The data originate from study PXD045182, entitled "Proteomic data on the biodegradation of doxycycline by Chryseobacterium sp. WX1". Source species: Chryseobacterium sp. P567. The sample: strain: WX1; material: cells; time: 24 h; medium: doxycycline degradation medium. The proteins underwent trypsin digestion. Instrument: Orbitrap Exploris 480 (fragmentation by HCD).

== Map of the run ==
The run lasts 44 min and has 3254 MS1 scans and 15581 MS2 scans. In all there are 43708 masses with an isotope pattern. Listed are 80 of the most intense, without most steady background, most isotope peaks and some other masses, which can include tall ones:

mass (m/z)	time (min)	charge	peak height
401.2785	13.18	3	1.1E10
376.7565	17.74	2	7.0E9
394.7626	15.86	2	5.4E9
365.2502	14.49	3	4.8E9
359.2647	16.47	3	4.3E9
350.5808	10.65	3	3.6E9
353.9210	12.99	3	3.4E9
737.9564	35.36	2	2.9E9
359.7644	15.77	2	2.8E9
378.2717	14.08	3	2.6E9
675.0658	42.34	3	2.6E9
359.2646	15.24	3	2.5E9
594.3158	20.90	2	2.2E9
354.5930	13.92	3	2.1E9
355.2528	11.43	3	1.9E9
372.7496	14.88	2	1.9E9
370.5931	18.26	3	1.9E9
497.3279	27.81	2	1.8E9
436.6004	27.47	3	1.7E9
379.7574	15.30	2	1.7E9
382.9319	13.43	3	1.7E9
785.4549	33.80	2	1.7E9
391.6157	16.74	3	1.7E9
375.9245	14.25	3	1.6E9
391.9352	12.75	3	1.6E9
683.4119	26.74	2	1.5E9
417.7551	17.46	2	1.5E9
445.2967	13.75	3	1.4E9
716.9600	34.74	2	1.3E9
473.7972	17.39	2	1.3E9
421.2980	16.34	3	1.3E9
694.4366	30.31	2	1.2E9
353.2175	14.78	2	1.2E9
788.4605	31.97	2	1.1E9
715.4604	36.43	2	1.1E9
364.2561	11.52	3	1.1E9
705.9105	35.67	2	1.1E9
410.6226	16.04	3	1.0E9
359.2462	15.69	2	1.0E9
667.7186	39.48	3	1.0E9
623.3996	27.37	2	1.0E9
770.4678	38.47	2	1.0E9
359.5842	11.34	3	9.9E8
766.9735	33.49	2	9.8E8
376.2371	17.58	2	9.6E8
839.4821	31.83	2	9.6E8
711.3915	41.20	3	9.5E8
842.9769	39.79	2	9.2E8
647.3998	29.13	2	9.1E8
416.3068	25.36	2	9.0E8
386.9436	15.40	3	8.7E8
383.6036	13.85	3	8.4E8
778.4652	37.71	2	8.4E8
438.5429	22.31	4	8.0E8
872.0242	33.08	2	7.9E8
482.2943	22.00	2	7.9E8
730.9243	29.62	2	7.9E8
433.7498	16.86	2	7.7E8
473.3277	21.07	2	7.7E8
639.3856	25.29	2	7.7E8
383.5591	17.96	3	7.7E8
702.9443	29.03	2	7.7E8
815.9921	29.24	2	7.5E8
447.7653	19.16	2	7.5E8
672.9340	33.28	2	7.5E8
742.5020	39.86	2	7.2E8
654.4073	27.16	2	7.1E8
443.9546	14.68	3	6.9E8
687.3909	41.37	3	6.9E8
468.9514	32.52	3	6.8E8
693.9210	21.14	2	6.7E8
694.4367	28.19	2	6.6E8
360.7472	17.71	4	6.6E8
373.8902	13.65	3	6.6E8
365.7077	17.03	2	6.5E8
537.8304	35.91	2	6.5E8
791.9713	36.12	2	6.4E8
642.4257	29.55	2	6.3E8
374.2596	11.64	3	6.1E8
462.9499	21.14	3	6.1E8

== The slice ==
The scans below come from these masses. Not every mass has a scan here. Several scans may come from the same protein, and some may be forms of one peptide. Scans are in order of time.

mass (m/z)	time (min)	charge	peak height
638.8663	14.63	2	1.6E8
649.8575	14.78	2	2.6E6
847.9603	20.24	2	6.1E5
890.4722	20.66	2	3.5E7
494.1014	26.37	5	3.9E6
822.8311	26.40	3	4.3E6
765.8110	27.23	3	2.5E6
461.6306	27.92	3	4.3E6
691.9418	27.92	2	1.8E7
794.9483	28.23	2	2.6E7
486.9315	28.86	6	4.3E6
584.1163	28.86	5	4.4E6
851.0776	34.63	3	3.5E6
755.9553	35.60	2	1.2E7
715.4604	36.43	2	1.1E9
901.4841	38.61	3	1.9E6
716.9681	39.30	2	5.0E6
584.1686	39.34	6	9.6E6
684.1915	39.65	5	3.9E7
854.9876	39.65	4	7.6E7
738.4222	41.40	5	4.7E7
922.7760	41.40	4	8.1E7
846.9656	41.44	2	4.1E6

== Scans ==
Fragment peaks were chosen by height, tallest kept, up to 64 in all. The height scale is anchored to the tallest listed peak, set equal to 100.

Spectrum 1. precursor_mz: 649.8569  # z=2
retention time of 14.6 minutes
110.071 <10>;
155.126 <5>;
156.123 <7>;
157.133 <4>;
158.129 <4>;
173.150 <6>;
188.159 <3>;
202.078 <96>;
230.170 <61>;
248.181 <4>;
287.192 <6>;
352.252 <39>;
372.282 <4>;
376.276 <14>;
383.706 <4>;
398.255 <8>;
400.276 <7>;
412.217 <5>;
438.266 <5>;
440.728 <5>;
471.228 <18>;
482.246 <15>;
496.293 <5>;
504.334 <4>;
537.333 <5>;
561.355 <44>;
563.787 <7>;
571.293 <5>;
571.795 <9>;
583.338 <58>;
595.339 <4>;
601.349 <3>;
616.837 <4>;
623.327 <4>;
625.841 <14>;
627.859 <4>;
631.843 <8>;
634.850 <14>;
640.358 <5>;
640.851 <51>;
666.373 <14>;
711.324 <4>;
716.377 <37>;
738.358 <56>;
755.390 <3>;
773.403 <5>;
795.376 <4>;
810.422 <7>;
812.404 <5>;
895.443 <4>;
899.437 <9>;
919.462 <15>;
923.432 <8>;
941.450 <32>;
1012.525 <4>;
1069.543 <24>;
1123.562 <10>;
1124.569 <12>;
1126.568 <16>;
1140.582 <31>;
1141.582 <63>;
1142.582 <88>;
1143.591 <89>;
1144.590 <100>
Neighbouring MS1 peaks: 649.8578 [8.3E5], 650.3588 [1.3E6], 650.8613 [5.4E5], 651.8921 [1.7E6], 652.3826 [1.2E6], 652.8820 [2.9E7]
Peptide call: [TMT6plex]-GLSNDGQK[TMT6plex] plus a sodium ion in place of a proton (+21.982 Da), site not determined
Certainty: 90%
Peak annotations: cleaved tag at 230.170, b1 at 287.192, a2 at 372.282, y1 at 376.276, b2 at 400.276, y2 at 504.334, y3 at 561.355, b4-H2O at 583.338, b4 at 601.349, precursor-H2O²⁺ at 640.851, b5 at 738.358, b6 at 795.376, y5 at 812.404, a7 at 895.443, y6 at 899.437, b7 at 923.432, y7 at 1012.525

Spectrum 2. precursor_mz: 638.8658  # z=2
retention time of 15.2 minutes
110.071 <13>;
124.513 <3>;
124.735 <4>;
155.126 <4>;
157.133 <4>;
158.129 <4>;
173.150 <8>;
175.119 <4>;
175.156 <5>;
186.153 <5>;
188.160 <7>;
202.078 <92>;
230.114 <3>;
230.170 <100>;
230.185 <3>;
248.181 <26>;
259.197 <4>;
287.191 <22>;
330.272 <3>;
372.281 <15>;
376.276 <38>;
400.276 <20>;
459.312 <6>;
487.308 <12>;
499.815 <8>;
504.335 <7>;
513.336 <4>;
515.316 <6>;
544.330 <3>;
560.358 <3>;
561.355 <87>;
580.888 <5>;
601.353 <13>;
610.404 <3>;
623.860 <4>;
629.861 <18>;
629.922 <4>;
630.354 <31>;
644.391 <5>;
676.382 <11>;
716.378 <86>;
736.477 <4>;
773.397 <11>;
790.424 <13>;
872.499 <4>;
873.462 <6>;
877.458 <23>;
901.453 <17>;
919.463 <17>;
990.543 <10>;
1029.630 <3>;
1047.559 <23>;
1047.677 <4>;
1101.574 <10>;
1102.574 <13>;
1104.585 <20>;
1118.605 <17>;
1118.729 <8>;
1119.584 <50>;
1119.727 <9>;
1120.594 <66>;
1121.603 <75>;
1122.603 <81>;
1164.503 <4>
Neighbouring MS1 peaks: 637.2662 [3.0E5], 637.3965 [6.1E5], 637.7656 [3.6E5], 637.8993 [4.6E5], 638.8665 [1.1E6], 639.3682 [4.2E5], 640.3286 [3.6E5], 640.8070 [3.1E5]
Against scan 1, the neutral mass is about 21.98 Da lighter. Shared peaks include that scan's b1, b2, b4, y1, y2 and y3. Shifted by that mass: that scan's b5 to 716.378, b6 to 773.397, b7 to 901.453, y5 to 790.424, y6 to 877.458.
Peptide call: [TMT6plex]-GLSNDGQK[TMT6plex]
Certainty: 99%
Peak annotations: cleaved tag at 230.170, a1 at 259.197, b1 at 287.191, a2 at 372.281, y1 at 376.276, b2 at 400.276, a3 at 459.312, b3 at 487.308, y2 at 504.335, y3-NH3 at 544.330, y3 at 561.355, b4 at 601.353, precursor-H2O²⁺ at 629.861, precursor-NH3²⁺ at 630.354, y4 at 676.382, b5 at 716.378, b6 at 773.397, y5 at 790.424, a7 at 873.462, y6 at 877.458, b7 at 901.453, y7 at 990.543

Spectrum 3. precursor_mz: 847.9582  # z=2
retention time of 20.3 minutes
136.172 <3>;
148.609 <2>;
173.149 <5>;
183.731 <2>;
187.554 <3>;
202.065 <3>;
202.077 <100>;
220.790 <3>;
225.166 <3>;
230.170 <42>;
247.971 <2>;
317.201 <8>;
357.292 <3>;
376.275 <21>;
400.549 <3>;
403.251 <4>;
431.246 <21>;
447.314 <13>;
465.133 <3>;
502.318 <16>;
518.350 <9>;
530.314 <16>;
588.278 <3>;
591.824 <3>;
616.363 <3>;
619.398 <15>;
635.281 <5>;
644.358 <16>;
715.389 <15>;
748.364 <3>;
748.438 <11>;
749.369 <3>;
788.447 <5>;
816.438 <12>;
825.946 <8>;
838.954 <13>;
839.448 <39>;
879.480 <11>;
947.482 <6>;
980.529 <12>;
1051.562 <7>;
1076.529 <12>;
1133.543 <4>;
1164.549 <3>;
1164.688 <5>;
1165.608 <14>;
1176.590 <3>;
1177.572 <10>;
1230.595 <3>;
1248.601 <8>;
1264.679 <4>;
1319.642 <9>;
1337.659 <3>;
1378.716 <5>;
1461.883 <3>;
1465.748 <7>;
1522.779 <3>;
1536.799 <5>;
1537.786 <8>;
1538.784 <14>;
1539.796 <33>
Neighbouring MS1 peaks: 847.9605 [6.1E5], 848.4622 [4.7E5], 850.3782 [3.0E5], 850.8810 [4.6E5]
Peptide call: [TMT6plex]-SNVNATMETAAK[TMT6plex]
Certainty: 99%
Peak annotations: cleaved tag at 230.170, b1 at 317.201, y1 at 376.275, a2 at 403.251, b2 at 431.246, y2 at 447.314, a3 at 502.318, y3 at 518.350, b3 at 530.314, a4 at 616.363, y4 at 619.398, b4 at 644.358, b5 at 715.389, y5 at 748.438, a6 at 788.447, b6 at 816.438, precursor-H2O²⁺ at 838.954, precursor-NH3²⁺ at 839.448, y6 at 879.480, b7 at 947.482, y7 at 980.529, y8 at 1051.562, b8 at 1076.529, y9 at 1165.608, b9 at 1177.572, b10-H2O at 1230.595, b10 at 1248.601, y10 at 1264.679, b11 at 1319.642, y11 at 1378.716

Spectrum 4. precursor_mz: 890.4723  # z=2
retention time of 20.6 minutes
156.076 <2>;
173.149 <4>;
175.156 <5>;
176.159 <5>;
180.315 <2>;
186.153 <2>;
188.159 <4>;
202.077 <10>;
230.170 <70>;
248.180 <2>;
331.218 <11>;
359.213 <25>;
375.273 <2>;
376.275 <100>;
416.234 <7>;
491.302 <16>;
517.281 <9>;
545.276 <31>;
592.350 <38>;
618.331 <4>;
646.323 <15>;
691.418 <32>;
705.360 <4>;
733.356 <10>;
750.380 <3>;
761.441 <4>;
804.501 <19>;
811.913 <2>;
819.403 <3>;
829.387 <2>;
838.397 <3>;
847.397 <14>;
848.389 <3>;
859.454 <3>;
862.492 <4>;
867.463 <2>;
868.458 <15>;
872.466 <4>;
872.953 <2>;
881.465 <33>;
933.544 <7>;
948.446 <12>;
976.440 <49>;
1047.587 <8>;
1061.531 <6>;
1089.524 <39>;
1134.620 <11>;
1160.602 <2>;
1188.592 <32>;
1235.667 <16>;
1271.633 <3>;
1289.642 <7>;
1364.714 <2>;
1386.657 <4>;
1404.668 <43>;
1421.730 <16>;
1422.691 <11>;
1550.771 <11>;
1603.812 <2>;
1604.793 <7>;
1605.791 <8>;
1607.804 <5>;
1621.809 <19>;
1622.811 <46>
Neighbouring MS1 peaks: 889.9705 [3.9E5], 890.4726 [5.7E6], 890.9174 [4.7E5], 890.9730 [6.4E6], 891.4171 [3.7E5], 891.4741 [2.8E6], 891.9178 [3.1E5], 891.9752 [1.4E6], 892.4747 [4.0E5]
Peptide call: [TMT6plex]-EGETSNEIVTDK[TMT6plex]
Certainty: 99%
Peak annotations: cleaved tag at 230.170, a1 at 331.218, b1 at 359.213, y1 at 376.275, b2 at 416.234, y2 at 491.302, a3 at 517.281, b3 at 545.276, y3 at 592.350, y9²⁺ at 618.331, b4 at 646.323, y4 at 691.418, a5 at 705.360, b5 at 733.356, y5 at 804.501, a6 at 819.403, b6-H2O at 829.387, b6 at 847.397, precursor-H2O²⁺ at 881.465, y6 at 933.544, a7 at 948.446, b7 at 976.440, y7 at 1047.587, a8 at 1061.531, b8 at 1089.524, y8 at 1134.620, a9 at 1160.602, b9 at 1188.592, y9 at 1235.667, b10-H2O at 1271.633, b10 at 1289.642, y10 at 1364.714, b11-H2O at 1386.657, b11 at 1404.668, y11 at 1421.730

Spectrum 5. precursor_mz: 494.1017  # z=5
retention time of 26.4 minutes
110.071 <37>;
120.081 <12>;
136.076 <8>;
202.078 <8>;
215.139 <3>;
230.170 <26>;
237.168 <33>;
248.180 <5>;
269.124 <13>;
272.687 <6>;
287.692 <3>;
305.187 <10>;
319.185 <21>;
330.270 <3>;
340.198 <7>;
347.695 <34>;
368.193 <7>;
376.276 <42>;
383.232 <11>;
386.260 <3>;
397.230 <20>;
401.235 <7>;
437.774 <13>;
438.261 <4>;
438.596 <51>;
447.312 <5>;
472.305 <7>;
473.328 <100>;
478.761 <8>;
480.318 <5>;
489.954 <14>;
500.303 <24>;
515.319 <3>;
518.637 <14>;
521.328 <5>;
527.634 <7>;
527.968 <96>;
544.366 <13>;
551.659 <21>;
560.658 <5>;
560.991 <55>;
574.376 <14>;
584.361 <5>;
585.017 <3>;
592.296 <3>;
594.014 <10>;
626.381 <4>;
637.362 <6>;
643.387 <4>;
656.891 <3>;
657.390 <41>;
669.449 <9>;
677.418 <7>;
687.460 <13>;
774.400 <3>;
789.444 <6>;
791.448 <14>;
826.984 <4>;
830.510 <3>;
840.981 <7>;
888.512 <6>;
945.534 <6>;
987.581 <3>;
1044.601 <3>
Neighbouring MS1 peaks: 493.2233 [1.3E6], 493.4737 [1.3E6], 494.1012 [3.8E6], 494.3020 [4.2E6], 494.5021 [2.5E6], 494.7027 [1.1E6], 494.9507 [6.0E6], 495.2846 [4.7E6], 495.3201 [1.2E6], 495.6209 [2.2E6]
Peptide call: [TMT6plex]-GNVHGVYK[TMT6plex]PGNVVLTPK[TMT6plex]
Certainty: 99%
Peak annotations: imm H at 110.071, imm Y at 136.076, LT internal at 215.139, cleaved tag at 230.170, y2²⁺ at 237.168, PGN internal at 269.124, y3²⁺ at 287.692, b4²⁺ at 319.185, b5²⁺ at 347.695, PGNV internal at 368.193, y1 at 376.276, b6²⁺ at 397.230, b2 at 401.235, b8³⁺ at 438.596, a3 at 472.305, y2 at 473.328, b7²⁺ at 478.761, b10³⁺ at 489.954, b3 at 500.303, YK[TMT6plex] internal at 521.328, b11³⁺ at 527.968, b12³⁺ at 560.991, y3 at 574.376, b13³⁺ at 594.014, K[TMT6plex]PGN internal at 626.381, b4 at 637.362, b8²⁺ at 657.390, y4-H2O at 669.449, GVYK[TMT6plex] internal at 677.418, y4 at 687.460, b11²⁺ at 791.448, b12²⁺ at 840.981

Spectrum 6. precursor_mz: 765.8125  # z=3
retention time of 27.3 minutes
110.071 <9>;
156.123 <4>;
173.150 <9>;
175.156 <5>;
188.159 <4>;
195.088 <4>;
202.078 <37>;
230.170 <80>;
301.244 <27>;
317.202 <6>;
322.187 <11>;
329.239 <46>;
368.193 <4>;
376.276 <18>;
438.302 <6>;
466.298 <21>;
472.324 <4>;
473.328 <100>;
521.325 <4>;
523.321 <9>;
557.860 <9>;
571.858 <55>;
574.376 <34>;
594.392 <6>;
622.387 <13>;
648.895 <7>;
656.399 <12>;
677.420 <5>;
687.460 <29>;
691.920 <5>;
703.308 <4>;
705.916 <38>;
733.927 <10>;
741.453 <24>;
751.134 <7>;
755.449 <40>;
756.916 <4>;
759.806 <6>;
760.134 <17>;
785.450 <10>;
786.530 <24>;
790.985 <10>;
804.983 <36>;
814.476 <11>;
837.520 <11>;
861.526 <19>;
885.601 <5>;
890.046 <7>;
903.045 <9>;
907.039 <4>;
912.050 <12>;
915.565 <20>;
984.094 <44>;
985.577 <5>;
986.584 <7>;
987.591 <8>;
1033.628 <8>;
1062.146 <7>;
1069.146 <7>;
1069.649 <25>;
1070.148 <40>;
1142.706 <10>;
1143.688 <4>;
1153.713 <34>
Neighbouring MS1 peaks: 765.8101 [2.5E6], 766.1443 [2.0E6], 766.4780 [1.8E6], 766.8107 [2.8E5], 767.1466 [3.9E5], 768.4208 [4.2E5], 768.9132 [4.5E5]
Compared with scan 5, the neutral mass is about 171.06 Da lighter. Shared peaks include scan 5's y1, y2, y3 and y4. Shifted by that mass, divided by the ion's charge: that scan's b3 to 329.239 (b1 here), b4 to 466.298 (b2 here), b8²⁺ to 571.858 (b6²⁺ here), b11²⁺ to 705.916 (b9²⁺ here), b12²⁺ to 755.449 (b10²⁺ here).
Peptide call: [TMT6plex]-VHGVYK[TMT6plex]PGNVVLTPK[TMT6plex]
Certainty: 99%
Peak annotations: imm H at 110.071, HG internal at 195.088, cleaved tag at 230.170, a1 at 301.244, b1 at 329.239, PGNV internal at 368.193, y1 at 376.276, a2 at 438.302, b2 at 466.298, y2 at 473.328, YK[TMT6plex] internal at 521.325, b3 at 523.321, b6²⁺ at 571.858, y3 at 574.376, a4 at 594.392, b4 at 622.387, b8²⁺ at 648.895, y14³⁺ at 656.399, GVYK[TMT6plex] internal at 677.420, y4 at 687.460, b9²⁺ at 705.916, b10²⁺ at 755.449, precursor-H2O³⁺ at 759.806, precursor-NH3³⁺ at 760.134, b5 at 785.450, y5 at 786.530, b11²⁺ at 804.983, y11²⁺ at 837.520, b12²⁺ at 861.526, y6 at 885.601, b13-H2O²⁺ at 903.045, b13²⁺ at 912.050, y13²⁺ at 915.565, y14²⁺ at 984.094, b6 at 1142.706, y9 at 1153.713

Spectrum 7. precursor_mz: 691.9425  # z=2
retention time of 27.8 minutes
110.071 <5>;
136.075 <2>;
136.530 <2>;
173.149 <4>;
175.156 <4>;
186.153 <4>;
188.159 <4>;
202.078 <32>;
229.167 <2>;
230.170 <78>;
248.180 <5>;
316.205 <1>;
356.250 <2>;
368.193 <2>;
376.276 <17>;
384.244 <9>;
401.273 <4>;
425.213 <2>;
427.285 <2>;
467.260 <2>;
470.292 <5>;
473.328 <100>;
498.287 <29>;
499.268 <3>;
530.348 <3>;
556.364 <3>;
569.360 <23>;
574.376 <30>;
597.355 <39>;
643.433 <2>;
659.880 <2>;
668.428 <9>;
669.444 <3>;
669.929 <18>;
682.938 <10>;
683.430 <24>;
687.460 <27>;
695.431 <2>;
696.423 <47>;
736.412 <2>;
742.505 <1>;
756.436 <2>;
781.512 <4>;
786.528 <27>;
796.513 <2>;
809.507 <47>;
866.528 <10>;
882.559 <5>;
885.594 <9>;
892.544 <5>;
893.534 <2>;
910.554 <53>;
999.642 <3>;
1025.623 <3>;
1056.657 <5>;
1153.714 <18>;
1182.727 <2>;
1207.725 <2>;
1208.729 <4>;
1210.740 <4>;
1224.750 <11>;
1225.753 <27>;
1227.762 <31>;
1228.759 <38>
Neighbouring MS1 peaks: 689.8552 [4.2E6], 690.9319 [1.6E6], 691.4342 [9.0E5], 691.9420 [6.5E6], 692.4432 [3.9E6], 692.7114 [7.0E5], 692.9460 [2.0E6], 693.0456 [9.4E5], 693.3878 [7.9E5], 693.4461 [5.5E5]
Compared with scan 6, the neutral mass is about 912.55 Da lighter. The peaks in common include scan 6's y1, y2, y3, y4, y5 and y6.
Peptide call: [TMT6plex]-PGNVVLTPK[TMT6plex]
Certainty: 99%
Peak annotations: cleaved tag at 230.170, a2 at 356.250, y1 at 376.276, b2 at 384.244, a3 at 470.292, y2 at 473.328, b3 at 498.287, y3-H2O at 556.364, a4 at 569.360, y3 at 574.376, b4 at 597.355, a5 at 668.428, y4-H2O at 669.444, precursor-H2O²⁺ at 682.938, precursor-NH3²⁺ at 683.430, y4 at 687.460, b5 at 696.423, a6 at 781.512, y5 at 786.528, b6 at 809.507, a7 at 882.559, y6 at 885.594, b7-H2O at 892.544, b7-NH3 at 893.534, b7 at 910.554, y7 at 999.642, y8 at 1056.657

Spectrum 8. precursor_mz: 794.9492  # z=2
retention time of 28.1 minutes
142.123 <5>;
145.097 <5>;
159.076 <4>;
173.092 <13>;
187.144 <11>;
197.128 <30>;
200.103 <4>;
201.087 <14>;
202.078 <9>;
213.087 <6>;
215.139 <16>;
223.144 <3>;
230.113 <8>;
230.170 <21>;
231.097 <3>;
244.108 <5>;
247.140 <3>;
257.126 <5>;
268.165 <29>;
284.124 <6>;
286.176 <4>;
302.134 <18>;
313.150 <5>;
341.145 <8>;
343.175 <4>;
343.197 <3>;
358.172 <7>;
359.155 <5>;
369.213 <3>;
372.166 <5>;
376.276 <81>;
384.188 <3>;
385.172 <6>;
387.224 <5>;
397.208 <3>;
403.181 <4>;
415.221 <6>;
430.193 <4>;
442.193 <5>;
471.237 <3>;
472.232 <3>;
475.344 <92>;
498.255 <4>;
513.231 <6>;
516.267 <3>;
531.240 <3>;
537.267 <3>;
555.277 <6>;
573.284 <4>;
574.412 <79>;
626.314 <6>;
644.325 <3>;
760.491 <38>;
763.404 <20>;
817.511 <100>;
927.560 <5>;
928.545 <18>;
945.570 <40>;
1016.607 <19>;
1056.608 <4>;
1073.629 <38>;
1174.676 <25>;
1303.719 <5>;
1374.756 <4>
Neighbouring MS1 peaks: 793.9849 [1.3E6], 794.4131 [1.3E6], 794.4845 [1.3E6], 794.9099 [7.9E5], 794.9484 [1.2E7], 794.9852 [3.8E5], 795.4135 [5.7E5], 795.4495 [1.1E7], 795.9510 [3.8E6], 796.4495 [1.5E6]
Peptide call: LTAETGAQGWVVK[TMT6plex]
Certainty: 99%
Peak annotations: TA-CO internal at 145.097, TG internal at 159.076, TA internal at 173.092, a2 at 187.144, b2-H2O at 197.128, AQ internal at 200.103, AE internal at 201.087, ET-H2O internal at 213.087, b2 at 215.139, TGA internal at 230.113, cleaved tag at 230.170, ET internal at 231.097, GW internal at 244.108, GAQ internal at 257.126, b3-H2O at 268.165, TAE-H2O internal at 284.124, b3 at 286.176, TAE internal at 302.134, GWV internal at 343.175, TGAQ internal at 358.172, AETG internal at 359.155, QGW internal at 372.166, y1 at 376.276, a4 at 387.224, b4-H2O at 397.208, TAET internal at 403.181, b4 at 415.221, QGWV internal at 471.237, y2 at 475.344, b5-H2O at 498.255, b5 at 516.267, b6-H2O at 555.277, b6 at 573.284, y3 at 574.412, b7-H2O at 626.314, b7 at 644.325, y4 at 760.491, y5 at 817.511, y6-NH3 at 928.545, y6 at 945.570, y7 at 1016.607, y8-NH3 at 1056.608, y8 at 1073.629, y9 at 1174.676, y10 at 1303.719, y11 at 1374.756

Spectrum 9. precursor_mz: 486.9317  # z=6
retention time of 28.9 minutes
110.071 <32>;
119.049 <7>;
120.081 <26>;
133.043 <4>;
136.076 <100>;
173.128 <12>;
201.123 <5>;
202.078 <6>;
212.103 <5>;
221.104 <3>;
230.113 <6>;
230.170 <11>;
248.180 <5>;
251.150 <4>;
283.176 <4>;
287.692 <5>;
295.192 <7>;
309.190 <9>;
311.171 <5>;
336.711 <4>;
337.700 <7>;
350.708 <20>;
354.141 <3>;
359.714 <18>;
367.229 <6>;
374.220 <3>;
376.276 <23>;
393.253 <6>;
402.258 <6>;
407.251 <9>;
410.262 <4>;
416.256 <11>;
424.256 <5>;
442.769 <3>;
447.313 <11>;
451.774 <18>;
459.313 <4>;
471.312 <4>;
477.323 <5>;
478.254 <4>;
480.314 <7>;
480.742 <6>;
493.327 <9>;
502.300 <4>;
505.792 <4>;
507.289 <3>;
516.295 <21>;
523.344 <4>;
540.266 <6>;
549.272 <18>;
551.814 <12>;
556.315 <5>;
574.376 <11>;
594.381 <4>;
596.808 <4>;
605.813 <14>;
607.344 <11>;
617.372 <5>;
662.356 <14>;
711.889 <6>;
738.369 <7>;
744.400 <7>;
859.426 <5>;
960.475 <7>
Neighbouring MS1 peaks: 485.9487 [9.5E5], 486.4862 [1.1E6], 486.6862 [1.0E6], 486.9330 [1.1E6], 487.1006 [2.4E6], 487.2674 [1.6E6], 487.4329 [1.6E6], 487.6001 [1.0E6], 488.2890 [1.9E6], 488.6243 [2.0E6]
Peptide call: [TMT6plex]-HIHTLAEAYGATVILHTDHC[Carbamidomethyl]AK[TMT6plex]
Certainty: 99%
Peak annotations: imm H at 110.071, imm C(cam) at 133.043, imm Y at 136.076, TV-CO internal at 173.128, TV internal at 201.123, GAT-H2O internal at 212.103, GAT internal at 230.113, cleaved tag at 230.170, IH internal at 251.150, b3²⁺ at 309.190, b4-H2O²⁺ at 350.708, HTD internal at 354.141, b4²⁺ at 359.714, b1 at 367.229, y1 at 376.276, b5-H2O²⁺ at 407.251, b5²⁺ at 416.256, b6-H2O²⁺ at 442.769, y2 at 447.313, b6²⁺ at 451.774, b2 at 480.314, y6²⁺ at 480.742, b7-H2O²⁺ at 507.289, b7²⁺ at 516.295, y7-H2O²⁺ at 540.266, y7²⁺ at 549.272, b8²⁺ at 551.814, y8-H2O²⁺ at 596.808, y8²⁺ at 605.813, y3 at 607.344, b3 at 617.372, y9²⁺ at 662.356, y10²⁺ at 711.889, y4 at 744.400, y5 at 859.426, y6 at 960.475

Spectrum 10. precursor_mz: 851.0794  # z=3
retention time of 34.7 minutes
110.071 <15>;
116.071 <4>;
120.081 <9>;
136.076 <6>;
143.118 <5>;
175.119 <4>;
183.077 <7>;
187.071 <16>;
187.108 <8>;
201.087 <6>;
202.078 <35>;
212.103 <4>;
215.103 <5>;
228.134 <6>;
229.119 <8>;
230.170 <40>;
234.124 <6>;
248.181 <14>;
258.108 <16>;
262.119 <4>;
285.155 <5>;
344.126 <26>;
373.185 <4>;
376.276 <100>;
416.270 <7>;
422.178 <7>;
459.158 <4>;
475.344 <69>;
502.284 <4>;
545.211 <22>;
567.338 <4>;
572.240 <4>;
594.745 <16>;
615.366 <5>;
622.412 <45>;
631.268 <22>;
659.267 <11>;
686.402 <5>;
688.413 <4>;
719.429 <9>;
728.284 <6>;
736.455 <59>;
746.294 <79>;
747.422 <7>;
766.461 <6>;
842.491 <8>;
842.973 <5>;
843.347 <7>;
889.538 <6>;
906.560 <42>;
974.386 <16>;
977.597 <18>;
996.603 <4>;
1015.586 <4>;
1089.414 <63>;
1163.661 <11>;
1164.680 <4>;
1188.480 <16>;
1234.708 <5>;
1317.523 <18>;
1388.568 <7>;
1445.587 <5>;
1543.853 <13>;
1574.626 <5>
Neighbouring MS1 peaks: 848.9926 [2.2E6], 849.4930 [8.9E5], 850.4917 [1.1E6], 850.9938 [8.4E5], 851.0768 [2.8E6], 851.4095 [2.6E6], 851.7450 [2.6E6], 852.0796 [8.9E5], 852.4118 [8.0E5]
Peptide call: DTREEDPMDVEAGEAGLNFVK[TMT6plex]
Certainty: 99%
Peak annotations: imm F at 120.081, EA-H2O internal at 183.077, GE internal at 187.071, DV-CO internal at 187.108, EA internal at 201.087, DV internal at 215.103, LN internal at 228.134, VE internal at 229.119, cleaved tag at 230.170, NF-CO internal at 234.124, EAG internal at 258.108, NF internal at 262.119, GLN internal at 285.155, DPM internal at 344.126, b3 at 373.185, y1 at 376.276, b7²⁺ at 422.178, DPMD internal at 459.158, y2 at 475.344, b9²⁺ at 545.211, PMDVE internal at 572.240, b10²⁺ at 594.745, y3 at 622.412, b5 at 631.268, b11²⁺ at 659.267, y4-NH3 at 719.429, b6-H2O at 728.284, y4 at 736.455, b6 at 746.294, b7 at 843.347, y6-NH3 at 889.538, y6 at 906.560, b8 at 974.386, y7 at 977.597, b9 at 1089.414, y9 at 1163.661, b10 at 1188.480, y10 at 1234.708, b11 at 1317.523, b12 at 1388.568, b13 at 1445.587, b14 at 1574.626

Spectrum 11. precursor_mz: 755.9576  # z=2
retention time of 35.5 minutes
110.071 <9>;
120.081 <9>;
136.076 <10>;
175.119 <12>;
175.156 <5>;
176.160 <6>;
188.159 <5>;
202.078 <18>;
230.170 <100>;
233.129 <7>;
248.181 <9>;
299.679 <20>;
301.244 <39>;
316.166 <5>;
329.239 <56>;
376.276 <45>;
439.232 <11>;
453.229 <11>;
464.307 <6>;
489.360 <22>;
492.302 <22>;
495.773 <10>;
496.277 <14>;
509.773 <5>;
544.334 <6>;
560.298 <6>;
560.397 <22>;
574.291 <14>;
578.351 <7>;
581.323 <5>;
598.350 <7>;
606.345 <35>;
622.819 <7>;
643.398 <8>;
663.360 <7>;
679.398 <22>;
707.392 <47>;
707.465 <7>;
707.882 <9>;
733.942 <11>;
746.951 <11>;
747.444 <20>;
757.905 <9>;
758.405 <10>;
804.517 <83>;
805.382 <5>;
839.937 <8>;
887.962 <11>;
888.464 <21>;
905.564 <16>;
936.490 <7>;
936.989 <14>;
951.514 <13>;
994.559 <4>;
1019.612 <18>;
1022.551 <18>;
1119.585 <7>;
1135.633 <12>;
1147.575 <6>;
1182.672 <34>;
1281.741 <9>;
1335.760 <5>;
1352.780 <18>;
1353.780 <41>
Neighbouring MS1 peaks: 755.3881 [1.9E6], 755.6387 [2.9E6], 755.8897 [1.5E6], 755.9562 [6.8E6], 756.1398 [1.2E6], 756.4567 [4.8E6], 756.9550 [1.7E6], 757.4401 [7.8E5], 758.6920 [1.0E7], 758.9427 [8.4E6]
Peptide call: [TMT6plex]-VYNTPFALK[TMT6plex]
Certainty: 99%
Peak annotations: imm F at 120.081, imm Y at 136.076, cleaved tag at 230.170, a1 at 301.244, PFA internal at 316.166, b1 at 329.239, y1 at 376.276, a2 at 464.307, y2 at 489.360, b2 at 492.302, y3 at 560.397, a3 at 578.351, b3 at 606.345, a4 at 679.398, b4 at 707.392, y4 at 707.465, precursor-H2O²⁺ at 746.951, precursor-NH3²⁺ at 747.444, y5 at 804.517, y6 at 905.564, b6 at 951.514, a7 at 994.559, y7 at 1019.612, b7 at 1022.551, b8 at 1135.633, y8 at 1182.672

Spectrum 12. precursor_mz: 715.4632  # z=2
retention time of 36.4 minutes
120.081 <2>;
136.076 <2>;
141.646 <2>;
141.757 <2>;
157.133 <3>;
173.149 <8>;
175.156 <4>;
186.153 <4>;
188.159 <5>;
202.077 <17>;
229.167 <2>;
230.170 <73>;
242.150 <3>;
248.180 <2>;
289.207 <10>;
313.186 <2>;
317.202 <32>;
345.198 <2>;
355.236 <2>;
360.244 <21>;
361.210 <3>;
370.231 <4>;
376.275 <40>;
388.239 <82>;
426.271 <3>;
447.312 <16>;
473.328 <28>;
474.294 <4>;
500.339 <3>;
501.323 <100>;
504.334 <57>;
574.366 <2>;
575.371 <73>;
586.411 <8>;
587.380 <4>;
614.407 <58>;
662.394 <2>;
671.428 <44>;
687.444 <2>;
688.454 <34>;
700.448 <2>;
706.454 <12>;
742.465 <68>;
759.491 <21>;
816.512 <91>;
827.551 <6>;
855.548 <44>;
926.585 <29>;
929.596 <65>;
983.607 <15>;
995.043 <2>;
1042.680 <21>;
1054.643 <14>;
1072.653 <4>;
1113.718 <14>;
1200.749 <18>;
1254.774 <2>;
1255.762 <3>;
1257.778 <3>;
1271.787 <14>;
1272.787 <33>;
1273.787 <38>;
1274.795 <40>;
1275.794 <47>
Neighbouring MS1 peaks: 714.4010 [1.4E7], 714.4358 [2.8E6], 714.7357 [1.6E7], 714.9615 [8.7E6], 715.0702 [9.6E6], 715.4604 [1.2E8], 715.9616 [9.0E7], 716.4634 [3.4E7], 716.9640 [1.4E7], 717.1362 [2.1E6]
Peptide call: [TMT6plex]-SAILGAIAGAK[TMT6plex]
Certainty: 99%
Peak annotations: cleaved tag at 230.170, LGA internal at 242.150, a1 at 289.207, GAIA internal at 313.186, b1 at 317.202, AILG internal at 355.236, a2 at 360.244, b2-H2O at 370.231, y1 at 376.275, b2 at 388.239, y2 at 447.312, a3 at 473.328, b3 at 501.323, y3 at 504.334, y4 at 575.371, a4 at 586.411, b4 at 614.407, b5 at 671.428, y5 at 688.454, precursor-H2O²⁺ at 706.454, b6 at 742.465, y6 at 759.491, y7 at 816.512, a7 at 827.551, b7 at 855.548, b8 at 926.585, y8 at 929.596, b9 at 983.607, y9 at 1042.680, b10 at 1054.643, y10 at 1113.718

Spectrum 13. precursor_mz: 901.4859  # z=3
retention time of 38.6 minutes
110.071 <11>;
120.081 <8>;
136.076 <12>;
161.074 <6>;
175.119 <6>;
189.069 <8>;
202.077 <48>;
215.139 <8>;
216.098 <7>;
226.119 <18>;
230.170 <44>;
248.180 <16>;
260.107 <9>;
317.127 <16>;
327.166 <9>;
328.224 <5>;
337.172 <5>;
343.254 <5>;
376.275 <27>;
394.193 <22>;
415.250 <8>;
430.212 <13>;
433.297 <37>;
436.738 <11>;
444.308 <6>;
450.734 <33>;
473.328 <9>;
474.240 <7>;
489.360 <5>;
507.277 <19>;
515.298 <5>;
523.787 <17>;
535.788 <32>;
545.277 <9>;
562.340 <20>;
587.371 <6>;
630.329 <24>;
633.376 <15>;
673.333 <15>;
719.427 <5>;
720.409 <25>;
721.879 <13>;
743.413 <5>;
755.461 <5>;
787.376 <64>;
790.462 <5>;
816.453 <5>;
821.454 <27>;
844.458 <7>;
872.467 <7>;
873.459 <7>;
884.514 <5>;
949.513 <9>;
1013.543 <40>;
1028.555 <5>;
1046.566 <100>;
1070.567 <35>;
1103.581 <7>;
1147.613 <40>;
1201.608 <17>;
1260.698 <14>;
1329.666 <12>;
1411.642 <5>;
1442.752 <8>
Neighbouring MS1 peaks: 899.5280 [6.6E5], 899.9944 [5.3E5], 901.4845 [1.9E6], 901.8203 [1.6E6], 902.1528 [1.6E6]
Peptide call: [TMT6plex]-EN[Deamidated]AQNIIGMQLITPQTSAEGK[TMT6plex]
Certainty: 98%
Peak annotations: GM-CO internal at 161.074, GM internal at 189.069, IT internal at 215.139, PQ internal at 226.119, cleaved tag at 230.170, MQ internal at 260.107, GMQ internal at 317.127, TPQ internal at 327.166, LIT internal at 328.224, y1 at 376.275, IGMQ internal at 430.212, y2 at 433.297, b2 at 474.240, y8²⁺ at 523.787, b3 at 545.277, y3 at 562.340, y4 at 633.376, b4 at 673.333, y5 at 720.409, b5 at 787.376, y6 at 821.454, y7 at 949.513, b7 at 1013.543, y8-H2O at 1028.555, y8 at 1046.566, b8 at 1070.567, y9 at 1147.613, b9 at 1201.608, y10 at 1260.698, b10 at 1329.666, b11 at 1442.752

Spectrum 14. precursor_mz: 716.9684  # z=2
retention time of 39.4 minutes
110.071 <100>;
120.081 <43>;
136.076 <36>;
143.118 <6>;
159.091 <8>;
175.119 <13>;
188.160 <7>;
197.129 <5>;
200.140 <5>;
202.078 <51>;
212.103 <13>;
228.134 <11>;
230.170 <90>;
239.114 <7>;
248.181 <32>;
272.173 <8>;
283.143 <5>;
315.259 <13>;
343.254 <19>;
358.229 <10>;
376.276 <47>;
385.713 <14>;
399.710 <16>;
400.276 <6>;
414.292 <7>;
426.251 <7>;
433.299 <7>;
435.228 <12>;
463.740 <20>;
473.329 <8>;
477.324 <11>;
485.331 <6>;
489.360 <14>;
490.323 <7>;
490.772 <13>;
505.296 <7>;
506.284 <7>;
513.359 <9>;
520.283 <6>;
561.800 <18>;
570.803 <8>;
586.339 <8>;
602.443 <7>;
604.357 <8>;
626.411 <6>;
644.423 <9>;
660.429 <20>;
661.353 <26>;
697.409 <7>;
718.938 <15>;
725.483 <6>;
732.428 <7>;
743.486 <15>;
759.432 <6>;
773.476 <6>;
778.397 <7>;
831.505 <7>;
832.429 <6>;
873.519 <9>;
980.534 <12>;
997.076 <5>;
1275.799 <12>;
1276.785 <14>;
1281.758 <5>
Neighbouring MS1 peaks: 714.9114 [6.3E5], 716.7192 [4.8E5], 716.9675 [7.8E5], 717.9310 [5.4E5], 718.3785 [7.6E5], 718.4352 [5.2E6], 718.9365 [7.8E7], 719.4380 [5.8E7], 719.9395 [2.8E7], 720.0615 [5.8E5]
Peptide call: [TMT6plex]-QFINVIIK[TMT6plex]
Certainty: 80%
Other contenders: none of these 20%
Peak annotations: imm F at 120.081, cleaved tag at 230.170, b1 at 358.229, y1 at 376.276, y2 at 489.360, b2 at 505.296, y3 at 602.443, b4 at 732.428

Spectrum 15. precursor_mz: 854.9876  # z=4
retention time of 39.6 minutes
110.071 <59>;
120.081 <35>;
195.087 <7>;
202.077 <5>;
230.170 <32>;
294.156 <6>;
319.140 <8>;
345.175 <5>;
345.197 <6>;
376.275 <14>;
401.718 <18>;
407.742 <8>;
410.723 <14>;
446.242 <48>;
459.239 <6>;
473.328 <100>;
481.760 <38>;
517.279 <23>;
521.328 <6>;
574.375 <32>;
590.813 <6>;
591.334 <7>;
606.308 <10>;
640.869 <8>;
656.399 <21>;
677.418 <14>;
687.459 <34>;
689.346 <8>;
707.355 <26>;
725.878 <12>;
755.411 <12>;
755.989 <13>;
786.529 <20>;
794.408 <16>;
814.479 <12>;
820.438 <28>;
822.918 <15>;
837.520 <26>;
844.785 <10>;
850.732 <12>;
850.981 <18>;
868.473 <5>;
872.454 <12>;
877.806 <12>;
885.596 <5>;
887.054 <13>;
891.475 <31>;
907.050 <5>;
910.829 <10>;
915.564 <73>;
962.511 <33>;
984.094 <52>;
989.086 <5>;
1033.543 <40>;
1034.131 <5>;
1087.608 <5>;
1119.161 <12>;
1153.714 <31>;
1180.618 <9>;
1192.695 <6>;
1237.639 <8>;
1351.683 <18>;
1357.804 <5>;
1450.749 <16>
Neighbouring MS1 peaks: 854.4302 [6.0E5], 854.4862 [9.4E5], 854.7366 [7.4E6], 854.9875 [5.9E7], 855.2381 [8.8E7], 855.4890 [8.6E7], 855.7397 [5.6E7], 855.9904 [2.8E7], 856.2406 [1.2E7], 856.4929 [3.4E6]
Against scan 5, this peptide measures about 950.45 Da heavier. Recurring here: scan 5's y1, y2, y3 and y4. Shifted by that mass, divided by the ion's charge: scan 5's b2 to 1351.683 (b11 here), b3 to 1450.749 (b12 here), b4²⁺ to 794.408 (b13²⁺ here), b5²⁺ to 822.918 (b14²⁺ here), b6²⁺ to 872.454 (b15²⁺ here).
Peptide call: [TMT6plex]-DNFTIAAAFGNVHGVYK[TMT6plex]PGNVVLTPK[TMT6plex]
Certainty: 99%
Peak annotations: imm H at 110.071, imm F at 120.081, HG internal at 195.087, cleaved tag at 230.170, VHG internal at 294.156, FGN internal at 319.140, b1 at 345.197, y1 at 376.275, b2 at 459.239, y2 at 473.328, YK[TMT6plex] internal at 521.328, y3 at 574.375, b3 at 606.308, y14³⁺ at 656.399, GVYK[TMT6plex] internal at 677.418, y4 at 687.459, b4-H2O at 689.346, b4 at 707.355, b17³⁺ at 755.411, y10²⁺ at 755.989, y5 at 786.529, b13²⁺ at 794.408, b5 at 820.438, b14²⁺ at 822.918, y11²⁺ at 837.520, b20³⁺ at 844.785, precursor-NH3⁴⁺ at 850.732, precursor-NH3⁴⁺ isotope at 850.981, b15²⁺ at 872.454, b21³⁺ at 877.806, y6 at 885.596, y12²⁺ at 887.054, b6 at 891.475, y13-NH3²⁺ at 907.050, b22³⁺ at 910.829, y13²⁺ at 915.564, b7 at 962.511, y14²⁺ at 984.094, b8 at 1033.543, y17²⁺ at 1119.161, y9 at 1153.714, b9 at 1180.618, y18²⁺ at 1192.695, b10 at 1237.639, b11 at 1351.683, b12 at 1450.749

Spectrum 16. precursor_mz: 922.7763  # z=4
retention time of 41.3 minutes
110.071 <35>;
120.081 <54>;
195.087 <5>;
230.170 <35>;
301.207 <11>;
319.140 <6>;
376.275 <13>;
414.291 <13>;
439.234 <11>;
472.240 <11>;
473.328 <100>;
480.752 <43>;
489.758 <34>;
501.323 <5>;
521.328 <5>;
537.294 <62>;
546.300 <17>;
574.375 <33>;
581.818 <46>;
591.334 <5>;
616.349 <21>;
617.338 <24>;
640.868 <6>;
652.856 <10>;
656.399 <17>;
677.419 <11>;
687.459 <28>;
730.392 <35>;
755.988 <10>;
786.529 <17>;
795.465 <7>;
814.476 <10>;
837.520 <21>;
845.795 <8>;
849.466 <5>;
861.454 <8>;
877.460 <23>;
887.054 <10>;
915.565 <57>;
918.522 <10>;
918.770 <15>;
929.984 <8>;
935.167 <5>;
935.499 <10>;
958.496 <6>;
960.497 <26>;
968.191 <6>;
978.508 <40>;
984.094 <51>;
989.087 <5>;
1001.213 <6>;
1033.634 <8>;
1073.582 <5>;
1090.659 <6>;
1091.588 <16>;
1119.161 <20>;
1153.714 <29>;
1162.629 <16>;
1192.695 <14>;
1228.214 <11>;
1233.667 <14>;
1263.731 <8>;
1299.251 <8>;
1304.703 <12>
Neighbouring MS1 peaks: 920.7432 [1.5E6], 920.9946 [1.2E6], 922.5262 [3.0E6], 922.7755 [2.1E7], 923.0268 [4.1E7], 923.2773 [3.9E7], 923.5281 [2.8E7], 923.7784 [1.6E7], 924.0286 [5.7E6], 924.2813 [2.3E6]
Compared with scan 15, this peptide measures about 271.15 Da heavier. The peaks in common include that scan's y10²⁺, y11²⁺, y12²⁺, y13²⁺, y14²⁺, y14³⁺, y17²⁺ and y18²⁺. Moved by the same mass: scan 15's b1 to 616.349 (b4 here), b2 to 730.392 (b5 here), b3 to 877.460 (b6 here), b4 to 978.508 (b7 here), b5 to 1091.588 (b8 here).
Peptide call: [TMT6plex]-AISDNFTIAAAFGNVHGVYK[TMT6plex]PGNVVLTPK[TMT6plex]
Certainty: 99%
Peak annotations: imm H at 110.071, imm F at 120.081, HG internal at 195.087, cleaved tag at 230.170, b1 at 301.207, FGN internal at 319.140, y1 at 376.275, b2 at 414.291, y2 at 473.328, b3 at 501.323, YK[TMT6plex] internal at 521.328, y3 at 574.375, b4 at 616.349, y14³⁺ at 656.399, GVYK[TMT6plex] internal at 677.419, y4 at 687.459, b5 at 730.392, y10²⁺ at 755.988, y5 at 786.529, y18³⁺ at 795.465, y11²⁺ at 837.520, b20³⁺ at 845.795, a6 at 849.466, b6 at 877.460, y12²⁺ at 887.054, y13²⁺ at 915.565, precursor-NH3⁴⁺ at 918.522, precursor-NH3⁴⁺ isotope at 918.770, b16²⁺ at 929.984, b23³⁺ at 935.167, b23³⁺ isotope at 935.499, b17²⁺ at 958.496, b7-H2O at 960.497, b24³⁺ at 968.191, b7 at 978.508, y14²⁺ at 984.094, b25³⁺ at 1001.213, y15²⁺ at 1033.634, b8-H2O at 1073.582, y16²⁺ at 1090.659, b8 at 1091.588, y17²⁺ at 1119.161, y9 at 1153.714, b9 at 1162.629, y18²⁺ at 1192.695, y19²⁺ at 1228.214, b10 at 1233.667, y20²⁺ at 1263.731, y21²⁺ at 1299.251, b11 at 1304.703

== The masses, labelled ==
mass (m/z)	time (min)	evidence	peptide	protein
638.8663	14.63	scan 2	[TMT6plex]-GLSNDGQK[TMT6plex]	fbaA
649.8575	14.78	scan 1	[TMT6plex]-GLSNDGQK[TMT6plex], carrying a sodium ion in place of a proton (+21.982 Da) at an undetermined site	fbaA
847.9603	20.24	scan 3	[TMT6plex]-SNVNATMETAAK[TMT6plex]	fbaA
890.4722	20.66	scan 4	[TMT6plex]-EGETSNEIVTDK[TMT6plex]	Cytochrome C biogenesis protein CcsB (A0A411DTT0)
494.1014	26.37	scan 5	[TMT6plex]-GNVHGVYK[TMT6plex]PGNVVLTPK[TMT6plex]	fbaA
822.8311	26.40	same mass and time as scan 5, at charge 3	[TMT6plex]-GNVHGVYK[TMT6plex]PGNVVLTPK[TMT6plex]	fbaA
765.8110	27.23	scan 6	[TMT6plex]-VHGVYK[TMT6plex]PGNVVLTPK[TMT6plex]	fbaA
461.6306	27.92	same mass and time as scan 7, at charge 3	[TMT6plex]-PGNVVLTPK[TMT6plex]	fbaA
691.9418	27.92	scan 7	[TMT6plex]-PGNVVLTPK[TMT6plex]	fbaA
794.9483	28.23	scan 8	LTAETGAQGWVVK[TMT6plex]	sucC
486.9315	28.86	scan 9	[TMT6plex]-HIHTLAEAYGATVILHTDHC[Carbamidomethyl]AK[TMT6plex]	fbaA
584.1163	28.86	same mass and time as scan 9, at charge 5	[TMT6plex]-HIHTLAEAYGATVILHTDHC[Carbamidomethyl]AK[TMT6plex]	fbaA
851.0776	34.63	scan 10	DTREEDPMDVEAGEAGLNFVK[TMT6plex]	sucC
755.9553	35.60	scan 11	[TMT6plex]-VYNTPFALK[TMT6plex]	Cytochrome C biogenesis protein CcsB (A0A411DTT0)
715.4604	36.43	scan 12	[TMT6plex]-SAILGAIAGAK[TMT6plex]	fbaA
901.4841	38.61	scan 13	[TMT6plex]-EN[Deamidated]AQNIIGMQLITPQTSAEGK[TMT6plex]	sucC
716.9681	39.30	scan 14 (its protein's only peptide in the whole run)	[TMT6plex]-QFINVIIK[TMT6plex] (uncertain)	RDD family protein (A0AAD0YUU1), if the peptide is right (rests on one peptide)
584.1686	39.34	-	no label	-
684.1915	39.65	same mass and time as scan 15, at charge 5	[TMT6plex]-DNFTIAAAFGNVHGVYK[TMT6plex]PGNVVLTPK[TMT6plex]	fbaA
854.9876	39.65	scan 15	[TMT6plex]-DNFTIAAAFGNVHGVYK[TMT6plex]PGNVVLTPK[TMT6plex]	fbaA
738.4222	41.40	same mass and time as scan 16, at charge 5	[TMT6plex]-AISDNFTIAAAFGNVHGVYK[TMT6plex]PGNVVLTPK[TMT6plex]	fbaA
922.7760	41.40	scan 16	[TMT6plex]-AISDNFTIAAAFGNVHGVYK[TMT6plex]PGNVVLTPK[TMT6plex]	fbaA
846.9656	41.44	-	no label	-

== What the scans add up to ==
- Scans 1, 2, 3, 5, 6, 7, 9, 12, 15 and 16: 9 peptides of Fructose-bisphosphate aldolase (fbaA, A0A411DRX4, Chryseobacterium indologenes). These scans cover residues 38-49, 70-110 and 208-236 of its 356 residues.
- Scans 4 and 11: 2 peptides of Cytochrome C biogenesis protein CcsB (EU348_22100, A0A411DTT0, Chryseobacterium indologenes). These scans cover residues 108-119 and 345-353 of its 1089 residues.
- Scans 8, 10 and 13: 3 peptides of Succinate--CoA ligase [ADP-forming] subunit beta (sucC, A0A411DKH7, Chryseobacterium indologenes). These scans cover residues 38-50, 75-95 and 243-263 of its 396 residues.